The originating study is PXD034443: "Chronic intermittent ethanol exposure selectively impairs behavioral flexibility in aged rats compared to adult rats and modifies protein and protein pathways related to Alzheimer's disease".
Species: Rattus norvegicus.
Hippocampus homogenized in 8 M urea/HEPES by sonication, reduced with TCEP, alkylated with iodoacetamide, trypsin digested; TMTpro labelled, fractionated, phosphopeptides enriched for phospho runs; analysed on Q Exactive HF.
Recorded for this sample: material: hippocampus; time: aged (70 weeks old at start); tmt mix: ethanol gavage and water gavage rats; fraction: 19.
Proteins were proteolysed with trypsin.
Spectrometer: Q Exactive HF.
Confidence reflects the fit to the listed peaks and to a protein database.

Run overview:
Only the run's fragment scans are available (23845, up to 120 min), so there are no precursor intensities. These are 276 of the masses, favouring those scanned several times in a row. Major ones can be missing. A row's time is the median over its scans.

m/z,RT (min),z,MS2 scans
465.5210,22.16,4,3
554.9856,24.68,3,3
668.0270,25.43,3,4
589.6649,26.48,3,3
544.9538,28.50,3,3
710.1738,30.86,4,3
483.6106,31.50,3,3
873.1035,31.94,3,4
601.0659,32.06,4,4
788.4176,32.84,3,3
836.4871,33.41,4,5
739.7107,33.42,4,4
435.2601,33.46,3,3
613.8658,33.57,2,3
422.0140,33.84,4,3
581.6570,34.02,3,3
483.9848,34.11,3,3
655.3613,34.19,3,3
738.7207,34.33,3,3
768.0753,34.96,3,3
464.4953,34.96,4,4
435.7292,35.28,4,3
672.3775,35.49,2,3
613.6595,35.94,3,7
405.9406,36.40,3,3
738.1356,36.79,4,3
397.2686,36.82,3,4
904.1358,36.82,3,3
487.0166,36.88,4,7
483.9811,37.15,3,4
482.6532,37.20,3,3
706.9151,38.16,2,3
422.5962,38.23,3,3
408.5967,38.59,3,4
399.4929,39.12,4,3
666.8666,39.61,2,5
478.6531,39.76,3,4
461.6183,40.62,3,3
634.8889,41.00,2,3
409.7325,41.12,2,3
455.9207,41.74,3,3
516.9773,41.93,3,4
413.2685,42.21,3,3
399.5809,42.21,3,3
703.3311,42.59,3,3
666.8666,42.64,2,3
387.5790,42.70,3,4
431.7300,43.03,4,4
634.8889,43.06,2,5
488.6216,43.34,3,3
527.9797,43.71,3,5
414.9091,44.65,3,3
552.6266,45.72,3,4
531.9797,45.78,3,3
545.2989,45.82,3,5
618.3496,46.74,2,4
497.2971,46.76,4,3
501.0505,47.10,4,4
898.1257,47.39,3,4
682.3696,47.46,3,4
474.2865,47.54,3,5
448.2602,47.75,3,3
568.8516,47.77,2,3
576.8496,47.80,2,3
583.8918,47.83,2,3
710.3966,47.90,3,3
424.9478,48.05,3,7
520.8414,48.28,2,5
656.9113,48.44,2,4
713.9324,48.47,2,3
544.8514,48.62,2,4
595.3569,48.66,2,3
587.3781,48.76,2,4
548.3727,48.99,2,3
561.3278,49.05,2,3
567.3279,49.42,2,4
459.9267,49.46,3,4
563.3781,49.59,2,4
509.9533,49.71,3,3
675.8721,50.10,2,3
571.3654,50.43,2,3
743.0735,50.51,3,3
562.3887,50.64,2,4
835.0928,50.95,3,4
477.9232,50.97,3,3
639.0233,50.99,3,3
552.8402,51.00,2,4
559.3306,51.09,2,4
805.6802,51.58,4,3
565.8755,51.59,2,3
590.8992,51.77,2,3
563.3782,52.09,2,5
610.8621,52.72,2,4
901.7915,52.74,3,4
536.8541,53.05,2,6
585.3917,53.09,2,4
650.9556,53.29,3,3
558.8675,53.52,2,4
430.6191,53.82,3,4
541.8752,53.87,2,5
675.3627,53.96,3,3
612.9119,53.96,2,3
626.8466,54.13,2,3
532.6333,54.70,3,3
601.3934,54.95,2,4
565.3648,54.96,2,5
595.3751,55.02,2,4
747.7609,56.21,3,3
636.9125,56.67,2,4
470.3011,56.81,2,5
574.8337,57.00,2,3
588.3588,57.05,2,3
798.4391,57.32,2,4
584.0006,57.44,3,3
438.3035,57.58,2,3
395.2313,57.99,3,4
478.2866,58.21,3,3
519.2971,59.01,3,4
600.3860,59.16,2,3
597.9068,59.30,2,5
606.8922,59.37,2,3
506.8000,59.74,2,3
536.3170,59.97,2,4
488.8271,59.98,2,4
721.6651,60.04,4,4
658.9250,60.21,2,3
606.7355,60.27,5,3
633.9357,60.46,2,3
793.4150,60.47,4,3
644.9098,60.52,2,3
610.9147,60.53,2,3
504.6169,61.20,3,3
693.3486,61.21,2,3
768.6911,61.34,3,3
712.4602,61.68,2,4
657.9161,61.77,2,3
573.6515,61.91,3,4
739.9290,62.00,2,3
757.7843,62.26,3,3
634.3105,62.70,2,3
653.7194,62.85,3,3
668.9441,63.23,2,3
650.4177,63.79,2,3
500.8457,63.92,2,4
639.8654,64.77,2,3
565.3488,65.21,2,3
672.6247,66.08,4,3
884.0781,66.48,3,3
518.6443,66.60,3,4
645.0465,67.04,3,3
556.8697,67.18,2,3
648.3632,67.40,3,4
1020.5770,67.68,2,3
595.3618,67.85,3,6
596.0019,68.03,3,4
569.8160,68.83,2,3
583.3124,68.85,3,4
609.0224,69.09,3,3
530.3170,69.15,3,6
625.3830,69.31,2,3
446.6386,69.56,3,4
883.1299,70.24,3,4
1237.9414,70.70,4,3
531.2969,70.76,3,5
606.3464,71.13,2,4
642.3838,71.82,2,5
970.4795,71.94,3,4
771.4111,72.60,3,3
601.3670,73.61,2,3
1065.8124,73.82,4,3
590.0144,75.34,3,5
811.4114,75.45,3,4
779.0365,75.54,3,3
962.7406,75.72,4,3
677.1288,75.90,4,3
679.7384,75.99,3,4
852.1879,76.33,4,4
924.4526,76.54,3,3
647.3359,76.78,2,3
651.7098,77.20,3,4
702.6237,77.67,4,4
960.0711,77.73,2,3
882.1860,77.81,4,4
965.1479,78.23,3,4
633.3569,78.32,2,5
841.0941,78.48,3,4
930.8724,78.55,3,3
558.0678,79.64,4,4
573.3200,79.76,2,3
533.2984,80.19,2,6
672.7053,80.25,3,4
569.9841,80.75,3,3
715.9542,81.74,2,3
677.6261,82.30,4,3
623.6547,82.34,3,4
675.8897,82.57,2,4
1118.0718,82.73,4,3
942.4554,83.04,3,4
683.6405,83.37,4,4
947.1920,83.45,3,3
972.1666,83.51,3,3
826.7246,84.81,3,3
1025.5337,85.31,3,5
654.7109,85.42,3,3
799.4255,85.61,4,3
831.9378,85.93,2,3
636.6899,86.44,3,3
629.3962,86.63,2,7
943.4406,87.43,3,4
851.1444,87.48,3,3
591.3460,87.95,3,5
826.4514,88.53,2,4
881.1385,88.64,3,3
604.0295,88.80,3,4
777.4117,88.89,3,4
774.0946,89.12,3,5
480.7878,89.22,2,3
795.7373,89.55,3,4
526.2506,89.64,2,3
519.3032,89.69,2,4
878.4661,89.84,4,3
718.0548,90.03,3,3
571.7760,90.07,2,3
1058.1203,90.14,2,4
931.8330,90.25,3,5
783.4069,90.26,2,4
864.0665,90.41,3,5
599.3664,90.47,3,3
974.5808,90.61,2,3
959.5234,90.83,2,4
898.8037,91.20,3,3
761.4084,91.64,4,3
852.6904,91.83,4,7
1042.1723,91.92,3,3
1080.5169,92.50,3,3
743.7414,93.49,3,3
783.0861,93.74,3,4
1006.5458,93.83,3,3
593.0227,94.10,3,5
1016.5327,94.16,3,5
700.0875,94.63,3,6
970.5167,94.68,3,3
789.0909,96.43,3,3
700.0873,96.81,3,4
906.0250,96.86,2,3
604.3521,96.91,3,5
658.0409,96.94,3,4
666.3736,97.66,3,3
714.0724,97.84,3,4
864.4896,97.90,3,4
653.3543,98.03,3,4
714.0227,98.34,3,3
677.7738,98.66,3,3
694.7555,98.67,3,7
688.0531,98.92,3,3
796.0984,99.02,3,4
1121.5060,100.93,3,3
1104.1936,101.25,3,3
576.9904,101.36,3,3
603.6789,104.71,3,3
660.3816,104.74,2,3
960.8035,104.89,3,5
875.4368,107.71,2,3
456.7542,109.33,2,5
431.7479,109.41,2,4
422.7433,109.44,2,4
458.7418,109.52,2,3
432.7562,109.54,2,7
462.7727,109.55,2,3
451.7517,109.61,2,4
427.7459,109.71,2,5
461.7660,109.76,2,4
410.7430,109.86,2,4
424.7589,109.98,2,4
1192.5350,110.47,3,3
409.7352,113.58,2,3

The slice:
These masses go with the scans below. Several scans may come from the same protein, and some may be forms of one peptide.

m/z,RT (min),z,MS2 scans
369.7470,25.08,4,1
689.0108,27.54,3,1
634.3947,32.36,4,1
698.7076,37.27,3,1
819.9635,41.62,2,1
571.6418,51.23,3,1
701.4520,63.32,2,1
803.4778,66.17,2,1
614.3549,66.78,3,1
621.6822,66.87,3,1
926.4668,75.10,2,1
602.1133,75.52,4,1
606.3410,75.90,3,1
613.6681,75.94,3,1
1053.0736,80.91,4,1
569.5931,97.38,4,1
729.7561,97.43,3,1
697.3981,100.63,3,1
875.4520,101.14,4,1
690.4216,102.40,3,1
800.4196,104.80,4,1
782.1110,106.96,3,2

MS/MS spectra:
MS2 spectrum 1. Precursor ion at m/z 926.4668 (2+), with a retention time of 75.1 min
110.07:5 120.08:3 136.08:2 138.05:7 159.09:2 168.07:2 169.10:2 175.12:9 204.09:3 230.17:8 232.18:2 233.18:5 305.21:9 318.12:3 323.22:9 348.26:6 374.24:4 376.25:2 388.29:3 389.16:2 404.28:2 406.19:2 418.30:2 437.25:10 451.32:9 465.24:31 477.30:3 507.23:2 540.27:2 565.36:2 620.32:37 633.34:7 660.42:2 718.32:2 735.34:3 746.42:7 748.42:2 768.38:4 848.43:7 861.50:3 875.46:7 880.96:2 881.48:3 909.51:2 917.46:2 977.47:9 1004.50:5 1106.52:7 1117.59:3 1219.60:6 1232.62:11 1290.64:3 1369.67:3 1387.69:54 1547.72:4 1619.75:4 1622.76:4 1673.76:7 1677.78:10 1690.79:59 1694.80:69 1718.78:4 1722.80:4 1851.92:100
Possible identities:
1. [+304.2071]-C[+57.0215]PALEELDLTAC[+57.0215]R	99%
From: F-box/LRR-repeat protein 15 (Fbxl15, D4ABB4)
Peak identities: 175.12 -> y1 | 406.19 -> y3 | 507.23 -> y4 | 620.32 -> y5 | 735.34 -> y6 | 848.43 -> y7 | 977.47 -> y8 | 1106.52 -> y9 | 1219.60 -> y10 | 1290.64 -> y11 | 1387.69 -> y12 | 465.24 -> b1 | 633.34 -> b3 | 746.42 -> b4 | 875.46 -> b5 | 1004.50 -> b6 | 1117.59 -> b7 | 1232.62 -> b8 | 318.12 -> y2-NH3 | 389.16 -> y3-NH3 | 718.32 -> y6-NH3 | 1369.67 -> y12-H2O | 437.25 -> a1 | 917.46 -> prec-H2O^2 | 1851.92 -> prec | 540.27 -> internal-PALEE | 305.21 -> cleaved tag

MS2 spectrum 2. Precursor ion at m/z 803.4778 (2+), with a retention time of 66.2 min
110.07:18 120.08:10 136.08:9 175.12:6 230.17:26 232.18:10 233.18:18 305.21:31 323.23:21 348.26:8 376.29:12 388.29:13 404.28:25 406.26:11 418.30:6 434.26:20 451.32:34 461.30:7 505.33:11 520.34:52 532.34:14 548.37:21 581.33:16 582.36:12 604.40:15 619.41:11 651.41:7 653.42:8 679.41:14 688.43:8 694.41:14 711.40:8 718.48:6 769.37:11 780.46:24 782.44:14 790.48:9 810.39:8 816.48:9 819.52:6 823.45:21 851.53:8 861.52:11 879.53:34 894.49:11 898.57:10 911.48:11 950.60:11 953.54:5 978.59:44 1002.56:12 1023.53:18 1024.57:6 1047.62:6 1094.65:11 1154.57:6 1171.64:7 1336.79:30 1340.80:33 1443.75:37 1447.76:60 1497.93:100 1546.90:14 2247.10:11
Possible identities:
1. [+304.2071]-TVVWYTTK[+304.2071]	90%
From: Tissue alpha-L-fucosidase (Fuca1, P17164)
Peak identities: 451.32 -> y1 | 653.42 -> y3 | 816.48 -> y4 | 1002.56 -> y5 | 406.26 -> b1 | 505.33 -> b2 | 604.40 -> b3 | 790.48 -> b4 | 953.54 -> b5 | 136.08 -> Imm-Y | 305.21 -> cleaved tag
Likely co-fragmented peptide: [+304.2071]-EFIEAEMK[+304.2071], 2+, precursor 802.95. Ions: 581.33 -> b2 | 582.36 -> y2 | 694.41 -> b3 | 711.40 -> y3 | 782.44 -> y4 | 823.45 -> b4 | 894.49 -> b5 | 911.48 -> y5 | 1023.53 -> b6 | 1024.57 -> y6 | 1154.57 -> b7 | 1171.64 -> y7

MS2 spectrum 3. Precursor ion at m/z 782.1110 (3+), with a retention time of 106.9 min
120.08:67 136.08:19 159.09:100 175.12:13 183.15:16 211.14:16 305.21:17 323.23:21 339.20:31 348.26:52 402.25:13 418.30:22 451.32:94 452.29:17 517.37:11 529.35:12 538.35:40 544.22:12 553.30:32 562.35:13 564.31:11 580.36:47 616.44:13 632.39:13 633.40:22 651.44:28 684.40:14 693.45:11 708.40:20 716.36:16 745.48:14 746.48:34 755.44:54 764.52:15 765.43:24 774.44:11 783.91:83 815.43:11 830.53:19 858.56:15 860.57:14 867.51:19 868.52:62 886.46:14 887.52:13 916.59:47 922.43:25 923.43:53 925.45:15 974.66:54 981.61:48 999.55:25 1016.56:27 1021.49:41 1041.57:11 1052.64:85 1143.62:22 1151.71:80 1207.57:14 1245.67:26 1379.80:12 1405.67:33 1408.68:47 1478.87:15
Possible identities:
1. [+304.2071]-LVDLLGWTQELQDLIQR	90%
From: Sirtuin 3 (Sirt3, A0A8I5XWT5)
Peak identities: 175.12 -> y1 | 529.35 -> y4 | 418.30 -> b1 | 517.37 -> b2 | 632.39 -> b3 | 745.48 -> b4 | 858.56 -> b5 | 159.09 -> Imm-W | 305.21 -> cleaved tag

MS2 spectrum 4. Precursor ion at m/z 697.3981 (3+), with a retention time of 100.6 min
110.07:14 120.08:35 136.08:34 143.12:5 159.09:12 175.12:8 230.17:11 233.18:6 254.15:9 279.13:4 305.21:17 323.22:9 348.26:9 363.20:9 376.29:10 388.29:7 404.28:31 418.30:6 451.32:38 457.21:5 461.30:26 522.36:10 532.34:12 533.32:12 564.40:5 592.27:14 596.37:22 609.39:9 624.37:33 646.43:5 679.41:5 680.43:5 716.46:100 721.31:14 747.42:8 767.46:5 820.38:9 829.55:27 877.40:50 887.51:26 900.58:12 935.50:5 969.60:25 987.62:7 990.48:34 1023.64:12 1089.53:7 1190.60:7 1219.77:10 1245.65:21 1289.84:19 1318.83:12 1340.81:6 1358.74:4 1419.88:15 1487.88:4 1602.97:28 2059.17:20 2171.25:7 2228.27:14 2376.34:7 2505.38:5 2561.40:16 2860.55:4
Possible identities:
1. [+304.2071]-GGILAIASLIGVEGGN[+0.9840]STR	95%
From: Serine/threonine-protein kinase mTOR (Mtor, P42346)
Peak identities: 175.12 -> y1 | 363.20 -> y3 | 592.27 -> y6 | 721.31 -> y7 | 820.38 -> y8 | 877.40 -> y9 | 990.48 -> y10 | 1190.60 -> y12 | 532.34 -> b3 | 716.46 -> b5 | 829.55 -> b6 | 900.58 -> b7 | 987.62 -> b8 | 969.60 -> b8-H2O | 305.21 -> cleaved tag

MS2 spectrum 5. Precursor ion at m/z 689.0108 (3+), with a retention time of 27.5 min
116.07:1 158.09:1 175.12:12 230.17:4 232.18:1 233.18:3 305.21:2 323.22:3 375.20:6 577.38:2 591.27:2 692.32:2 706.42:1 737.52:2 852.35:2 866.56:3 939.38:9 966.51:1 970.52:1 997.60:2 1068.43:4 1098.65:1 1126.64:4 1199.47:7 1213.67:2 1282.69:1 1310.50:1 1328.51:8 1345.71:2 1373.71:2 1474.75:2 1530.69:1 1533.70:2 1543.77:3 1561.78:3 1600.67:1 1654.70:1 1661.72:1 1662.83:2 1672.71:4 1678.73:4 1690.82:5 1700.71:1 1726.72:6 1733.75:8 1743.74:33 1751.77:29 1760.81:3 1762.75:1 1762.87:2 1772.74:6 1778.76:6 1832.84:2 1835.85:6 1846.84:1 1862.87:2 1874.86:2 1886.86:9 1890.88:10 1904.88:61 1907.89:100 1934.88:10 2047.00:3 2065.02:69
Possible identities:
1. [+304.2071]-K[+304.2071]EMESC[+57.0215]TSEAER	99%
From: Proline dehydrogenase (Prodh, F1MAR6)
Peak identities: 175.12 -> y1 | 375.20 -> y3 | 591.27 -> y5 | 692.32 -> y6 | 852.35 -> y7 | 939.38 -> y8 | 1068.43 -> y9 | 1199.47 -> y10 | 1328.51 -> y11 | 737.52 -> b1 | 866.56 -> b2 | 997.60 -> b3 | 1126.64 -> b4 | 1213.67 -> b5 | 1373.71 -> b6 | 1474.75 -> b7 | 1561.78 -> b8 | 1690.82 -> b9 | 158.09 -> y1-NH3 | 1310.50 -> y11-H2O | 1543.77 -> b8-H2O | 1098.65 -> a4 | 1345.71 -> a6 | 1662.83 -> a9 | 2065.02 -> prec | 305.21 -> cleaved tag

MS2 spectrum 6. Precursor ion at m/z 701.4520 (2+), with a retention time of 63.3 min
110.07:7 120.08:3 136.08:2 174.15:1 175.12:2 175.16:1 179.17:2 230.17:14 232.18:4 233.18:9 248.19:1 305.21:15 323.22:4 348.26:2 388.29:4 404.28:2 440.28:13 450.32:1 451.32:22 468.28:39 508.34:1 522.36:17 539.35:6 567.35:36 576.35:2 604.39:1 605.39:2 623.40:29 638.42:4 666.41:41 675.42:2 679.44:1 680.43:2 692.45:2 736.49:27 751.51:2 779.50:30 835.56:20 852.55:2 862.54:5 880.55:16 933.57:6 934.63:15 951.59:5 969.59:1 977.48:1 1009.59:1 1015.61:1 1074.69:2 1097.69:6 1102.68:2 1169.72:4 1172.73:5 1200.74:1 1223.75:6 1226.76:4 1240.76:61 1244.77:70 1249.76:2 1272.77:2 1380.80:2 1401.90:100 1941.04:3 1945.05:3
Possible identities:
1. [+304.2071]-YVVLTAK[+304.2071]	99%
From: Tissue alpha-L-fucosidase (Fuca1, P17164)
Peak identities: 451.32 -> y1 | 522.36 -> y2 | 623.40 -> y3 | 736.49 -> y4 | 835.56 -> y5 | 934.63 -> y6 | 468.28 -> b1 | 567.35 -> b2 | 666.41 -> b3 | 779.50 -> b4 | 880.55 -> b5 | 951.59 -> b6 | 605.39 -> y3-H2O | 862.54 -> b5-H2O | 933.57 -> b6-H2O | 440.28 -> a1 | 539.35 -> a2 | 638.42 -> a3 | 751.51 -> a4 | 852.55 -> a5 | 692.45 -> prec-H2O^2 | 1401.90 -> prec | 136.08 -> Imm-Y | 305.21 -> cleaved tag

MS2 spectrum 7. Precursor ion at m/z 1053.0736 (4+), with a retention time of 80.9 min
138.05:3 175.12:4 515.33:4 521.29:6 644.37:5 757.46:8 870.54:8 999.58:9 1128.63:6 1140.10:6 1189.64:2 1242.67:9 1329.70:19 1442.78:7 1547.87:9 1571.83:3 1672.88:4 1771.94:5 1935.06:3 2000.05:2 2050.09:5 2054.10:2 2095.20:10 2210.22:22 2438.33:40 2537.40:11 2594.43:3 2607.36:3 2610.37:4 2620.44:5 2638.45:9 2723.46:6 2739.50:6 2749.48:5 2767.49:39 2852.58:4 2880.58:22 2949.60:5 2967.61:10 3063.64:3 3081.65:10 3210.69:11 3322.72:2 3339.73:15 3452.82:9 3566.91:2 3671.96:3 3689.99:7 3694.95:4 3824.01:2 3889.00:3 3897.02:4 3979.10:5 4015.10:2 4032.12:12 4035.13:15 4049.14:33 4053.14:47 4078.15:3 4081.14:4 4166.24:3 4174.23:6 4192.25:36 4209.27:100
Possible identities:
1. [+304.2071]-TDK[+304.2071]PRPEDK[+304.2071]DDLDVTELSNEELLEQLVR	99%
From: Lamina-associated polypeptide 2, isoform beta (Tmpo, Q62733)
Peak identities: 175.12 -> y1 | 515.33 -> y4 | 644.37 -> y5 | 757.46 -> y6 | 870.54 -> y7 | 999.58 -> y8 | 1128.63 -> y9 | 1242.67 -> y10 | 1329.70 -> y11 | 1442.78 -> y12 | 1571.83 -> y13 | 1672.88 -> y14 | 1771.94 -> y15 | 2000.05 -> y17 | 521.29 -> b2 | 1547.87 -> b8 | 2095.20 -> b10 | 2210.22 -> b11 | 2438.33 -> b13 | 2537.40 -> b14 | 2638.45 -> b15 | 2767.49 -> b16 | 2880.58 -> b17 | 2967.61 -> b18 | 3081.65 -> b19 | 3210.69 -> b20 | 3339.73 -> b21 | 3452.82 -> b22 | 3694.95 -> b24 | 4035.13 -> b27 | 3671.96 -> y26-NH3 | 2620.44 -> b15-H2O | 2749.48 -> b16-H2O | 2949.60 -> b18-H2O | 3063.64 -> b19-H2O | 3322.72 -> b21-NH3 | 2739.50 -> a16 | 2852.58 -> a17 | 4209.27 -> prec

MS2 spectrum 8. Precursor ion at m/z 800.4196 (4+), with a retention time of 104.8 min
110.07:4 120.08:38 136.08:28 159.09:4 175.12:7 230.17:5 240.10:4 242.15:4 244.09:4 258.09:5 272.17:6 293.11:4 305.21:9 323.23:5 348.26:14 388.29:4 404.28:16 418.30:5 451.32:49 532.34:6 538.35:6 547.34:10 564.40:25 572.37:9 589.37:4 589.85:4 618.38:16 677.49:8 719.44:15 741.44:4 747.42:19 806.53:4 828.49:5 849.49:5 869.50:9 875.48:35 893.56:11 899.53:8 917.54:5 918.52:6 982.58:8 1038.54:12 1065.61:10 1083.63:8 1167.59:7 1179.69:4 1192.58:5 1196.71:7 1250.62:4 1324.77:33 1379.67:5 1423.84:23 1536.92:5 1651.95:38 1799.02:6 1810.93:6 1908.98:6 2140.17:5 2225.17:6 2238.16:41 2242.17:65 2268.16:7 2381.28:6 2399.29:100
Possible identities:
1. [+304.2071]-ELAEQYETELFDYEQLSELLK[+304.2071]	99%
From: Dedicator of cyto-kinesis 1 (Dock1, A0ABK0LYE1)
Peak identities: 451.32 -> y1 | 564.40 -> y2 | 677.49 -> y3 | 806.53 -> y4 | 893.56 -> y5 | 547.34 -> b2 | 618.38 -> b3 | 747.42 -> b4 | 875.48 -> b5 | 1038.54 -> b6 | 1167.59 -> b7 | 1250.62 -> b8-H2O | 1379.67 -> b9-H2O | 120.08 -> Imm-F | 136.08 -> Imm-Y | 305.21 -> cleaved tag

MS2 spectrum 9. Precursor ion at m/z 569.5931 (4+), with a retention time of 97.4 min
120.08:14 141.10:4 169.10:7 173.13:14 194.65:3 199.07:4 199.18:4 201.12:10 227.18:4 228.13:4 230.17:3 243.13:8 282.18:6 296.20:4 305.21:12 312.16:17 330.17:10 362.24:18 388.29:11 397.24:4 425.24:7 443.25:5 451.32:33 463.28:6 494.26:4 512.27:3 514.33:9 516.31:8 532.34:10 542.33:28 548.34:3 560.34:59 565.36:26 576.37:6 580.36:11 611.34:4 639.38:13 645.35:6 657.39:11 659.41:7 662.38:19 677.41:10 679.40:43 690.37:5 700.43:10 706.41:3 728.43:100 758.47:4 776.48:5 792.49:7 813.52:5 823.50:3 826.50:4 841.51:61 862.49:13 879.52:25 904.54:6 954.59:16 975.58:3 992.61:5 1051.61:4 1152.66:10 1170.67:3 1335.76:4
Possible identities:
1. [+304.2071]-GPTPAILESLISINNK[+304.2071]	99%
From: Serine/threonine-protein kinase mTOR (Mtor, P42346)
Peak identities: 451.32 -> y1 | 565.36 -> y2 | 679.40 -> y3 | 792.49 -> y4 | 879.52 -> y5 | 992.61 -> y6 | 362.24 -> b1 | 560.34 -> b3 | 657.39 -> b4 | 728.43 -> b5 | 841.51 -> b6 | 954.59 -> b7 | 1170.67 -> b9 | 548.34 -> y2-NH3 | 662.38 -> y3-NH3 | 862.49 -> y5-NH3 | 975.58 -> y6-NH3 | 542.33 -> b3-H2O | 639.38 -> b4-H2O | 823.50 -> b6-H2O | 1152.66 -> b9-H2O | 532.34 -> a3 | 700.43 -> a5 | 813.52 -> a6 | 141.10 -> internal-PA-CO | 169.10 -> internal-PA | 173.13 -> internal-SL-CO | 199.18 -> internal-IL-CO | 201.12 -> internal-SL | 227.18 -> internal-IL | 228.13 -> internal-IN | 243.13 -> internal-LE | 282.18 -> internal-PAI | 312.16 -> internal-LES-H2O | 330.17 -> internal-LES | 443.25 -> internal-ILES | 611.34 -> internal-PAILES | 305.21 -> cleaved tag

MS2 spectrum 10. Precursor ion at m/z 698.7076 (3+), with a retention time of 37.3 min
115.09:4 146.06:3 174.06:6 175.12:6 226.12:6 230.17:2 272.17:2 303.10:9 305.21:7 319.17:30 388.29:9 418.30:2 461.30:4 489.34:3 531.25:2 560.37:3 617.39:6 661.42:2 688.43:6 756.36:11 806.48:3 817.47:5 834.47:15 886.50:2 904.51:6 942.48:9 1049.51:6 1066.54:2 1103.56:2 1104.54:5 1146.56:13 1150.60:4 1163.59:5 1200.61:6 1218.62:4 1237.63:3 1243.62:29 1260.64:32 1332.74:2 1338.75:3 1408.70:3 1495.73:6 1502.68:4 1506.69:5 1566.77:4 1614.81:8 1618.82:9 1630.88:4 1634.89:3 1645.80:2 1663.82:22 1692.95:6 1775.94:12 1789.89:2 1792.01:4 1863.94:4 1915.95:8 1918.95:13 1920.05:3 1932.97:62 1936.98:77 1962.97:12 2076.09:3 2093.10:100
Possible identities:
1. [+42.0106]-MEVK[+304.2071]PPPGRPQPDSGR	99%
From: Heterogeneous nuclear ribonucleoprotein A3 (Hnrnpa3, Q6URK4)
Peak identities: 175.12 -> y1 | 319.17 -> y3 | 531.25 -> y5 | 756.36 -> y7 | 1066.54 -> y10 | 1163.59 -> y11 | 1260.64 -> y12 | 1692.95 -> y13 | 1792.01 -> y14 | 174.06 -> b1 | 303.10 -> b2 | 834.47 -> b4 | 1338.75 -> b9 | 1775.94 -> b13 | 1049.51 -> y10-NH3 | 1146.56 -> y11-NH3 | 1243.62 -> y12-NH3 | 146.06 -> a1 | 806.48 -> a4 | 661.42 -> internal-EVK[+304.2071] | 305.21 -> cleaved tag

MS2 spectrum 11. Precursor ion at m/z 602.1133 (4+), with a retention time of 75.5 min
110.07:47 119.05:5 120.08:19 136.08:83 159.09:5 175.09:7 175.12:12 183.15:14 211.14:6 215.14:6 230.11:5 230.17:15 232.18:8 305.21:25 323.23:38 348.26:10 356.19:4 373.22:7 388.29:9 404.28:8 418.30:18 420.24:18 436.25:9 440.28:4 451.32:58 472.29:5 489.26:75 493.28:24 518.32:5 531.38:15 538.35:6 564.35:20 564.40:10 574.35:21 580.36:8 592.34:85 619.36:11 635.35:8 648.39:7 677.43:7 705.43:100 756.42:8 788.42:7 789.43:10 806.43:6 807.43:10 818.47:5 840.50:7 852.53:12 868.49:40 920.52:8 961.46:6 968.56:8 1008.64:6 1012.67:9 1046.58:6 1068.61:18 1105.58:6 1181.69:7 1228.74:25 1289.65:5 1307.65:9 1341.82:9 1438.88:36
Possible identities:
1. [+304.2071]-MGVIYVPLTDK[+304.2071]EK[+304.2071]	99%
From: Protein-L-isoaspartate(D-aspartate) O-methyltransferase (Pcmt1, P22062)
Peak identities: 451.32 -> y1 | 580.36 -> y2 | 1012.67 -> y3 | 564.35 -> y4^2 | 1228.74 -> y5 | 1341.82 -> y6 | 1438.88 -> y7 | 436.25 -> b1 | 493.28 -> b2 | 592.34 -> b3 | 705.43 -> b4 | 868.49 -> b5 | 677.43 -> a4 | 840.50 -> a5 | 183.15 -> internal-PL-CO | 211.14 -> internal-PL | 215.14 -> internal-LT | 136.08 -> Imm-Y | 305.21 -> cleaved tag

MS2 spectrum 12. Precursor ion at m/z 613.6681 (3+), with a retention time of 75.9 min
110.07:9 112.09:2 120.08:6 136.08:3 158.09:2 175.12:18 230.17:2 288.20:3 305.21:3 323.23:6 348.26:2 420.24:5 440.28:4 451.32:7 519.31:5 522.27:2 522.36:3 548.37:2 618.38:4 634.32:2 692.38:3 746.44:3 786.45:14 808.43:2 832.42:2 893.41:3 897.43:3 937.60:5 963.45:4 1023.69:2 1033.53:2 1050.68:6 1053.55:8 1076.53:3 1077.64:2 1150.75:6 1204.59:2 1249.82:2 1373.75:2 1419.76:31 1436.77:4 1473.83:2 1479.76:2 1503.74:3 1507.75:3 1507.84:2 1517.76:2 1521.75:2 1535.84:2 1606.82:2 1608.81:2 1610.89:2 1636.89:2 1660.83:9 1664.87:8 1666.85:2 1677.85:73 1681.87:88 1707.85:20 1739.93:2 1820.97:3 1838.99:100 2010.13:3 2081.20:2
Possible identities:
1. [+304.2071]-DVVQLGDVVQGVER, carrying a sodium ion in place of a proton (+21.982 Da) at an undetermined site	90%
From: Sirtuin 3 (Sirt3, A0A8I5XWT5)
Peak identities: 175.12 -> y1 | 786.45 -> y7 | 1419.76 -> y13 | 420.24 -> b1 | 519.31 -> b2 | 618.38 -> b3 | 746.44 -> b4 | 1053.55 -> b7 | 1436.77 -> b11 | 1535.84 -> b12 | 1664.87 -> b13 | 158.09 -> y1-NH3 | 963.45 -> y9-NH3 | 1076.53 -> y10-NH3 | 1204.59 -> y11-NH3 | 1507.84 -> a12 | 1636.89 -> a13 | 1838.99 -> prec | 440.28 -> internal-VVQL | 112.09 -> Imm-R-NH3 | 305.21 -> cleaved tag

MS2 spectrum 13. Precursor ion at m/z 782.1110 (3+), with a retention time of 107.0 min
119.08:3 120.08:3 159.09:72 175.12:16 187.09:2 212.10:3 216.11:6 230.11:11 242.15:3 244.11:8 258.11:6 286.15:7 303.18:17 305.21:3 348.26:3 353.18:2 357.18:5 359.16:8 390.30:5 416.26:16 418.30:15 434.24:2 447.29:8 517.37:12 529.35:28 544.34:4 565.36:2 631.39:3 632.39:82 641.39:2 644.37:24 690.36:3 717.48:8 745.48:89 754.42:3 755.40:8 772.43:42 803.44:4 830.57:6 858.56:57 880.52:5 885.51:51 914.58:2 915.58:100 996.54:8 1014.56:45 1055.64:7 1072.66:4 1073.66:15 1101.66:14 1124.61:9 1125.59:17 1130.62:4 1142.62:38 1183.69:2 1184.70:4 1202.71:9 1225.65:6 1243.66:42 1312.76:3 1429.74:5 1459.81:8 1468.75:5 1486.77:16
The same precursor as scan 3 and at about the same time. Recurring here: scan 3's b1, b2, b3, b4, b5, y1 and y4.
Possible identities:
1. [+304.2071]-LVDLLGWTQELQDLIQR	99%
From: Sirtuin 3 (Sirt3, A0A8I5XWT5)
Peak identities: 175.12 -> y1 | 303.18 -> y2 | 416.26 -> y3 | 529.35 -> y4 | 644.37 -> y5 | 772.43 -> y6 | 885.51 -> y7 | 1014.56 -> y8 | 1142.62 -> y9 | 1243.66 -> y10 | 1429.74 -> y11 | 1486.77 -> y12 | 418.30 -> b1 | 517.37 -> b2 | 632.39 -> b3 | 745.48 -> b4 | 858.56 -> b5 | 915.58 -> b6 | 1101.66 -> b7 | 1202.71 -> b8 | 1459.81 -> b10 | 286.15 -> y2-NH3 | 754.42 -> y6-H2O | 755.40 -> y6-NH3 | 996.54 -> y8-H2O | 1124.61 -> y9-H2O | 1125.59 -> y9-NH3 | 1225.65 -> y10-H2O | 1468.75 -> y12-H2O | 1184.70 -> b8-H2O | 1312.76 -> b9-H2O | 390.30 -> a1 | 717.48 -> a4 | 830.57 -> a5 | 1073.66 -> a7 | 212.10 -> internal-TQ-H2O | 216.11 -> internal-GW-CO | 230.11 -> internal-TQ | 242.15 -> internal-LQ | 244.11 -> internal-GW | 258.11 -> internal-QE | 357.18 -> internal-LQD | 359.16 -> internal-TQE | 159.09 -> Imm-W | 305.21 -> cleaved tag

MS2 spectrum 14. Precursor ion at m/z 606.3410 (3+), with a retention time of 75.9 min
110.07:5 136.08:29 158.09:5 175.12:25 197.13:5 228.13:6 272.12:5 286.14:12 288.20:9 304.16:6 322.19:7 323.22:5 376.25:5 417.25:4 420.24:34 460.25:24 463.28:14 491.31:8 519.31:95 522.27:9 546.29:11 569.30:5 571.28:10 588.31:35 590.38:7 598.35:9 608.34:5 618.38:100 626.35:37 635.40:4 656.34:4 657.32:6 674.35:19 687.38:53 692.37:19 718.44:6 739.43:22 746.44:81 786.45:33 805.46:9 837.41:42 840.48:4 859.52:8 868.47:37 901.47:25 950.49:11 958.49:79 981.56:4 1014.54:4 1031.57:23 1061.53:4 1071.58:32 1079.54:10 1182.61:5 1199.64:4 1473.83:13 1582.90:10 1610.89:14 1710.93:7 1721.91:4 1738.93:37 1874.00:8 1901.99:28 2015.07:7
Relative to scan 12, this peptide measures about 21.98 Da lighter. Shared peaks include that scan's b1, b2, b3, b4, y1 and y7. Shifted by that mass: scan 12's b7 to 1031.57.
Possible identities:
1. [+304.2071]-DVVQLGDVVQGVER	99%
From: Sirtuin 3 (Sirt3, A0A8I5XWT5)
Peak identities: 175.12 -> y1 | 304.16 -> y2 | 460.25 -> y4 | 588.31 -> y5 | 687.38 -> y6 | 786.45 -> y7 | 901.47 -> y8 | 958.49 -> y9 | 1071.58 -> y10 | 1199.64 -> y11 | 420.24 -> b1 | 519.31 -> b2 | 618.38 -> b3 | 746.44 -> b4 | 859.52 -> b5 | 1031.57 -> b7 | 158.09 -> y1-NH3 | 571.28 -> y5-NH3 | 1182.61 -> y11-NH3 | 1014.54 -> b7-NH3 | 491.31 -> a2 | 590.38 -> a3 | 718.44 -> a4 | 228.13 -> internal-VQ | 272.12 -> internal-GDV | 286.14 -> internal-LGD

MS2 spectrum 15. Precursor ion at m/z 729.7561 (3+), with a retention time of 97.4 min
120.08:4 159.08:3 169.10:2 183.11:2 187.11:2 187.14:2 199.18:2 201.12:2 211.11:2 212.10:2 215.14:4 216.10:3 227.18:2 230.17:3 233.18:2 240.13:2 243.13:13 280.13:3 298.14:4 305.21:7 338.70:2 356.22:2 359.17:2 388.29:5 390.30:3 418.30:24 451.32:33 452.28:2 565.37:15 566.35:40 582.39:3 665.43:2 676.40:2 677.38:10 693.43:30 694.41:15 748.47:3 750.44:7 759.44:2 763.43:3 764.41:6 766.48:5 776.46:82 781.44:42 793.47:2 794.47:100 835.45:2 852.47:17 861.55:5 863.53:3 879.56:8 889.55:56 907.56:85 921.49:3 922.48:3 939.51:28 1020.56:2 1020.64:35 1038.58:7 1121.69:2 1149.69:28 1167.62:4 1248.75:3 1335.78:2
Possible identities:
1. [+304.2071]-IFQTLLEVSASQDK[+304.2071]	99%
From: DENN domain-containing protein 11 (Dennd11, Q0PGW2)
Peak identities: 451.32 -> y1 | 566.35 -> y2 | 694.41 -> y3 | 781.44 -> y4 | 852.47 -> y5 | 939.51 -> y6 | 1038.58 -> y7 | 1167.62 -> y8 | 418.30 -> b1 | 565.37 -> b2 | 693.43 -> b3 | 794.47 -> b4 | 907.56 -> b5 | 1020.64 -> b6 | 1149.69 -> b7 | 1248.75 -> b8 | 1335.78 -> b9 | 677.38 -> y3-NH3 | 338.70 -> y3-H2O^2 | 763.43 -> y4-H2O | 764.41 -> y4-NH3 | 835.45 -> y5-NH3 | 921.49 -> y6-H2O | 922.48 -> y6-NH3 | 1020.56 -> y7-H2O | 676.40 -> b3-NH3 | 776.46 -> b4-H2O | 889.55 -> b5-H2O | 390.30 -> a1 | 665.43 -> a3 | 766.48 -> a4 | 879.56 -> a5 | 1121.69 -> a7 | 159.08 -> internal-SA | 169.10 -> internal-VS-H2O | 187.11 -> internal-VS | 187.14 -> internal-TL-CO | 199.18 -> internal-LL-CO | 215.14 -> internal-TL | 216.10 -> internal-SQ | 227.18 -> internal-LL | 243.13 -> internal-LE | 356.22 -> internal-LLE | 120.08 -> Imm-F | 305.21 -> cleaved tag

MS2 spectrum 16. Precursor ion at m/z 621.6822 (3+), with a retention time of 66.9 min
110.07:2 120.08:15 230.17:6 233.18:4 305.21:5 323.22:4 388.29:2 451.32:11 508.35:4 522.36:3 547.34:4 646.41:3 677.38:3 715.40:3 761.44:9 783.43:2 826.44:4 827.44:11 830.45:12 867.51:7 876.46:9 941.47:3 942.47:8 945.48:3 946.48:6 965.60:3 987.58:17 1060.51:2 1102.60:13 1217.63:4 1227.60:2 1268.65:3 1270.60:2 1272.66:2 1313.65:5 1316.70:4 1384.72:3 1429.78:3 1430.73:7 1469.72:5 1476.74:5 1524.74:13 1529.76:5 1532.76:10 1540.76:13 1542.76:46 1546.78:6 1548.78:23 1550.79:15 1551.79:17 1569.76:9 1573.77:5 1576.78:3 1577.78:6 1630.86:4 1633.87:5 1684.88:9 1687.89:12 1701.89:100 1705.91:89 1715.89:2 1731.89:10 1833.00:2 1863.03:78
Possible identities:
1. [+304.2071]-ELVDDSITNVK[+304.2071] and a sodium ion in place of a proton (+21.982 Da), position not fixed by the fragments	40%
From: Protein-L-isoaspartate(D-aspartate) O-methyltransferase (Pcmt1, P22062), if the peptide is right
Peak identities: 451.32 -> y1 | 965.60 -> y6 | 1102.60 -> y7 | 1217.63 -> y8 | 1316.70 -> y9 | 1429.78 -> y10 | 715.40 -> y10^2 | 547.34 -> b2 | 646.41 -> b3 | 761.44 -> b4 | 1313.65 -> b9 | 1863.03 -> prec | 305.21 -> cleaved tag

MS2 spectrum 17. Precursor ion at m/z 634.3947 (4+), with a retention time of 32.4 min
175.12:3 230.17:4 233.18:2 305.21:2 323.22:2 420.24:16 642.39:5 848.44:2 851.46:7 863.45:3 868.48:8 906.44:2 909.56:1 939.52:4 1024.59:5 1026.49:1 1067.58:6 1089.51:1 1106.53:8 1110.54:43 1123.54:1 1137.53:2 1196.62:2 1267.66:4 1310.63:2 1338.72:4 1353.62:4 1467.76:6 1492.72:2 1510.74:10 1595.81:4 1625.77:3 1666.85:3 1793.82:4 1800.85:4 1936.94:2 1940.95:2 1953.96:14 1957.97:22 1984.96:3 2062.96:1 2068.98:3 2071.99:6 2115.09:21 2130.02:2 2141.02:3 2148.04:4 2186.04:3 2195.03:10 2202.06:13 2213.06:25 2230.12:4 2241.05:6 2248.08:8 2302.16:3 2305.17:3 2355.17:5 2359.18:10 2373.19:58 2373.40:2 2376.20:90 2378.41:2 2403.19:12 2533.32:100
Possible identities: unknown

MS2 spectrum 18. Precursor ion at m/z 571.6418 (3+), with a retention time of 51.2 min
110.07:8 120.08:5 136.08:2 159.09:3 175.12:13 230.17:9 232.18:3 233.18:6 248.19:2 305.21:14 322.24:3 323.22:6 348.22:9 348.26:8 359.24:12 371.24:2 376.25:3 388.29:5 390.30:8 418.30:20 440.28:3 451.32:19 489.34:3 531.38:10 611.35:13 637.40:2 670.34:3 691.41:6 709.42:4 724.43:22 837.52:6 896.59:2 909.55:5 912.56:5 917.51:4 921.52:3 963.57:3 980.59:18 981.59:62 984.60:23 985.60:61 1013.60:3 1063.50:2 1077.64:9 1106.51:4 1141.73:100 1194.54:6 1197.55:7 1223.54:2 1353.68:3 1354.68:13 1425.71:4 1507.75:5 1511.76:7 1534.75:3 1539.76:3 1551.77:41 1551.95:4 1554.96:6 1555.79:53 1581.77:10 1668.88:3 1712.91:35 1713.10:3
Possible identities: unassigned

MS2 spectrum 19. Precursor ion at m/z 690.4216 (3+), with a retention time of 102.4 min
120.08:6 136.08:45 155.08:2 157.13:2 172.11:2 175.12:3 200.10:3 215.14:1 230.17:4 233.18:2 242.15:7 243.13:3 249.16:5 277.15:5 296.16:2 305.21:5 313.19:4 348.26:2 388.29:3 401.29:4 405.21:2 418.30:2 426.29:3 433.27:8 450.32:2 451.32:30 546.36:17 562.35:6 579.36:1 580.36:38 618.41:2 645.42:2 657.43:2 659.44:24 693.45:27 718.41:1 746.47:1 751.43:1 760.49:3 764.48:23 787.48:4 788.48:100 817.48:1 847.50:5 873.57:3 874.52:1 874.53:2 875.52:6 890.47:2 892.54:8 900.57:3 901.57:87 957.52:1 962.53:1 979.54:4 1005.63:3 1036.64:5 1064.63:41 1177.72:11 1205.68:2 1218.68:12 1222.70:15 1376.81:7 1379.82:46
Possible identities:
1. [+304.2071]-QLLELYLQALEK[+304.2071]	99%
From: DNA fragmentation factor subunit alpha (Dffa, A0ABK0LL66)
Peak identities: 451.32 -> y1 | 580.36 -> y2 | 693.45 -> y3 | 764.48 -> y4 | 892.54 -> y5 | 1005.63 -> y6 | 433.27 -> b1 | 546.36 -> b2 | 659.44 -> b3 | 788.48 -> b4 | 901.57 -> b5 | 1064.63 -> b6 | 1177.72 -> b7 | 1376.81 -> b9 | 562.35 -> y2-H2O | 746.47 -> y4-H2O | 874.53 -> y5-H2O | 875.52 -> y5-NH3 | 760.49 -> a4 | 873.57 -> a5 | 1036.64 -> a6 | 172.11 -> internal-QA-CO | 200.10 -> internal-QA | 215.14 -> internal-LE-CO | 242.15 -> internal-LQ | 243.13 -> internal-LE | 249.16 -> internal-LY-CO | 277.15 -> internal-LY | 313.19 -> internal-LQA | 405.21 -> internal-YLQ | 136.08 -> Imm-Y | 305.21 -> cleaved tag

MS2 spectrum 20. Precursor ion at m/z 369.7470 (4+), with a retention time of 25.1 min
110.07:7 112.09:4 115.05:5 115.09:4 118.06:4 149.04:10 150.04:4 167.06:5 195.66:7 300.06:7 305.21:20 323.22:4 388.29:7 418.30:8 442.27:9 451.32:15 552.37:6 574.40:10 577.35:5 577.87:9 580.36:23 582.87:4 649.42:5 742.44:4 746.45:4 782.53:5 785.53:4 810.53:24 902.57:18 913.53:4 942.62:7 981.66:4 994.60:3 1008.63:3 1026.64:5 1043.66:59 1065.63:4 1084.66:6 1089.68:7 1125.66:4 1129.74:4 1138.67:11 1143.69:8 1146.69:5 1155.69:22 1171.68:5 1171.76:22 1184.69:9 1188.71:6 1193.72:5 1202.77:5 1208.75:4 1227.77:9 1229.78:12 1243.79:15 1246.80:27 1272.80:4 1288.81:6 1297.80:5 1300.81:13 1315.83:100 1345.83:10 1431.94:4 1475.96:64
Possible identities:
1. [+304.2071]-IRPRPTK[+304.2071]	90%
From: Zinc finger CCCH-type containing 7B (Zc3h7b, A0ABK0L6W0)
Peak identities: 451.32 -> y1 | 552.37 -> y2 | 649.42 -> y3 | 902.57 -> y5 | 418.30 -> b1 | 574.40 -> b2 | 810.53 -> b4-NH3 | 1008.63 -> b6-NH3 | 1475.96 -> prec | 112.09 -> Imm-R-NH3 | 305.21 -> cleaved tag

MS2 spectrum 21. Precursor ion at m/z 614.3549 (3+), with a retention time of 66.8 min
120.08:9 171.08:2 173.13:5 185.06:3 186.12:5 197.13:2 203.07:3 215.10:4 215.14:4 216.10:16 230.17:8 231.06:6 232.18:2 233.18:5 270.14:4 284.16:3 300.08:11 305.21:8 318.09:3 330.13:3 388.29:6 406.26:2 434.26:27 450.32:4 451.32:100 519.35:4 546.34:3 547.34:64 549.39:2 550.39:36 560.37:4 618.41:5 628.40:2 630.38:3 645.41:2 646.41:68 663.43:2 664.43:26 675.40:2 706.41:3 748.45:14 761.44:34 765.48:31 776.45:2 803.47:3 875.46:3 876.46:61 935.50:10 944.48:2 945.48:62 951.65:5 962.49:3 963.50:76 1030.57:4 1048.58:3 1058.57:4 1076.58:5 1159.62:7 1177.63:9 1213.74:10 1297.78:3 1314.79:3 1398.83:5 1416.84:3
Possible identities:
1. [+304.2071]-ELVDDSITNVK[+304.2071]	99%
From: Protein-L-isoaspartate(D-aspartate) O-methyltransferase (Pcmt1, P22062)
Peak identities: 451.32 -> y1 | 550.39 -> y2 | 664.43 -> y3 | 765.48 -> y4 | 434.26 -> b1 | 547.34 -> b2 | 646.41 -> b3 | 761.44 -> b4 | 876.46 -> b5 | 963.50 -> b6 | 1076.58 -> b7 | 1177.63 -> b8 | 748.45 -> y4-NH3 | 628.40 -> b3-H2O | 945.48 -> b6-H2O | 1058.57 -> b7-H2O | 1159.62 -> b8-H2O | 406.26 -> a1 | 519.35 -> a2 | 618.41 -> a3 | 935.50 -> a6 | 1048.58 -> a7 | 185.06 -> internal-DS-H2O | 197.13 -> internal-IT-H2O | 203.07 -> internal-DS | 215.10 -> internal-VD | 215.14 -> internal-IT | 216.10 -> internal-TN | 231.06 -> internal-DD | 300.08 -> internal-DDS-H2O | 318.09 -> internal-DDS | 330.13 -> internal-VDD | 305.21 -> cleaved tag

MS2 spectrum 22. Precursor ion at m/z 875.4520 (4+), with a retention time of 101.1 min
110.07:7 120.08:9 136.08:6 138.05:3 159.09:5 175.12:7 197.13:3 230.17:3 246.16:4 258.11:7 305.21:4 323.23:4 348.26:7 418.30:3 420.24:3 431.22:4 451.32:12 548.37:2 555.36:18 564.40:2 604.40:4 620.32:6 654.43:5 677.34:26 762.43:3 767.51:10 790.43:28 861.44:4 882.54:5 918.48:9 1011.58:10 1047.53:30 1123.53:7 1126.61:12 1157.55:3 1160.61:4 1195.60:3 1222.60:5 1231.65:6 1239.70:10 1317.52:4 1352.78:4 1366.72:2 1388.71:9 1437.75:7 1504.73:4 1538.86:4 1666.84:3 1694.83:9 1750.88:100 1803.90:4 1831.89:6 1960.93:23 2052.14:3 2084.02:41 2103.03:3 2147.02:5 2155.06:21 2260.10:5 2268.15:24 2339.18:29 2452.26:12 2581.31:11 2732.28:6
Possible identities: no reliable match

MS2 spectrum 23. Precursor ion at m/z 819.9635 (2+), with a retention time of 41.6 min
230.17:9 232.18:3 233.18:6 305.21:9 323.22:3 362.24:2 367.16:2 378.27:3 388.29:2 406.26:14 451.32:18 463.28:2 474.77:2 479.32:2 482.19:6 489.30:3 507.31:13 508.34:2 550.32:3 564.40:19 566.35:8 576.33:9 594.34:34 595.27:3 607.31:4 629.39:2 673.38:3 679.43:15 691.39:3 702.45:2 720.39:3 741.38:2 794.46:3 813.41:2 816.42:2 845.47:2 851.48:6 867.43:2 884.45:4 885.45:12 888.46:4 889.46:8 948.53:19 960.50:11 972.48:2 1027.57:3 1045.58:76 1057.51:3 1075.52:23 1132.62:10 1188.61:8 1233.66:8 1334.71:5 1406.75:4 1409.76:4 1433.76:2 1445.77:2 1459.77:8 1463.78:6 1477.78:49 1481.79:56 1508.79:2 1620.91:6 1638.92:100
Possible identities:
1. [+304.2071]-TTSPPGDDIK[+304.2071]	99%
From: Dedicator of cyto-kinesis 1 (Dock1, A0ABK0LYE1)
Peak identities: 451.32 -> y1 | 564.40 -> y2 | 679.43 -> y3 | 794.46 -> y4 | 851.48 -> y5 | 948.53 -> y6 | 474.77 -> y6^2 | 1045.58 -> y7 | 1132.62 -> y8 | 1233.66 -> y9 | 406.26 -> b1 | 507.31 -> b2 | 594.34 -> b3 | 691.39 -> b4 | 845.47 -> b6 | 960.50 -> b7 | 1075.52 -> b8 | 1188.61 -> b9 | 1027.57 -> y7-H2O | 489.30 -> b2-H2O | 576.33 -> b3-H2O | 673.38 -> b4-H2O | 1057.51 -> b8-H2O | 378.27 -> a1 | 479.32 -> a2 | 566.35 -> a3 | 1638.92 -> prec | 367.16 -> internal-PPGD | 482.19 -> internal-PPGDD | 595.27 -> internal-PPGDDI | 305.21 -> cleaved tag

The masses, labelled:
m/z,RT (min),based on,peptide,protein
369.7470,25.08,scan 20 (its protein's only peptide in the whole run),[+304.2071]-IRPRPTK[+304.2071],Zc3h7b (rests on one peptide)
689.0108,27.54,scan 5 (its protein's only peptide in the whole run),[+304.2071]-K[+304.2071]EMESC[+57.0215]TSEAER,Prodh (rests on one peptide)
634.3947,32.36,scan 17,not assigned,-
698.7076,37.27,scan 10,[+42.0106]-MEVK[+304.2071]PPPGRPQPDSGR,Hnrnpa3
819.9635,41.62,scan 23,[+304.2071]-TTSPPGDDIK[+304.2071],Dock1
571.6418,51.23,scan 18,not assigned,-
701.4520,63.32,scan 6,[+304.2071]-YVVLTAK[+304.2071],Fuca1
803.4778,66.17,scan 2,[+304.2071]-TVVWYTTK[+304.2071],Fuca1
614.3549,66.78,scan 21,[+304.2071]-ELVDDSITNVK[+304.2071],Pcmt1
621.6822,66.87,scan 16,[+304.2071]-ELVDDSITNVK[+304.2071] with a sodium ion in place of a proton (+21.982 Da) (unlocalised) (only a guess),"Pcmt1, if the peptide is right"
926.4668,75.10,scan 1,[+304.2071]-C[+57.0215]PALEELDLTAC[+57.0215]R,Fbxl15
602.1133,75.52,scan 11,[+304.2071]-MGVIYVPLTDK[+304.2071]EK[+304.2071],Pcmt1
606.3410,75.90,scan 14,[+304.2071]-DVVQLGDVVQGVER,Sirt3
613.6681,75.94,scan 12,[+304.2071]-DVVQLGDVVQGVER with a sodium ion in place of a proton (+21.982 Da); the site is not settled,Sirt3
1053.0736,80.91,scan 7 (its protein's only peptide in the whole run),[+304.2071]-TDK[+304.2071]PRPEDK[+304.2071]DDLDVTELSNEELLEQLVR,Tmpo (rests on one peptide)
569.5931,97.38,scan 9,[+304.2071]-GPTPAILESLISINNK[+304.2071],Mtor
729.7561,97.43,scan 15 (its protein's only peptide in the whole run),[+304.2071]-IFQTLLEVSASQDK[+304.2071],Dennd11 (rests on one peptide)
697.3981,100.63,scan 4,[+304.2071]-GGILAIASLIGVEGGN[+0.9840]STR,Mtor
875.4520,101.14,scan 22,not assigned,-
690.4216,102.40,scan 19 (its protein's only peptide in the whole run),[+304.2071]-QLLELYLQALEK[+304.2071],Dffa (rests on one peptide)
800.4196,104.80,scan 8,[+304.2071]-ELAEQYETELFDYEQLSELLK[+304.2071],Dock1
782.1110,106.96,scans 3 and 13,[+304.2071]-LVDLLGWTQELQDLIQR,Sirt3

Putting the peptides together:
- Scans 2 and 6: 2 peptides of Tissue alpha-L-fucosidase (Fuca1, P17164). These scans cover residues 127-133 and 380-387 of its 462 residues.
- Scans 3, 12, 13 and 14: 2 peptides of Sirtuin 3 (Sirt3, A0A8I5XWT5). These scans cover residues 307-337 of its 347 residues.
- Scans 4 and 9: 2 peptides of Serine/threonine-protein kinase mTOR (Mtor, P42346). These scans cover residues 85-103 and 1407-1422 of its 2549 residues.
- Scans 8 and 23: 2 peptides of Dedicator of cyto-kinesis 1 (Dock1, A0ABK0LYE1). These scans cover residues 1320-1340 and 1407-1416 of its 1885 residues.
- Scans 11 and 21: 2 peptides of Protein-L-isoaspartate(D-aspartate) O-methyltransferase (Pcmt1, P22062). These scans cover residues 114-124 and 209-221 of its 227 residues. Scan 16 may belong here too.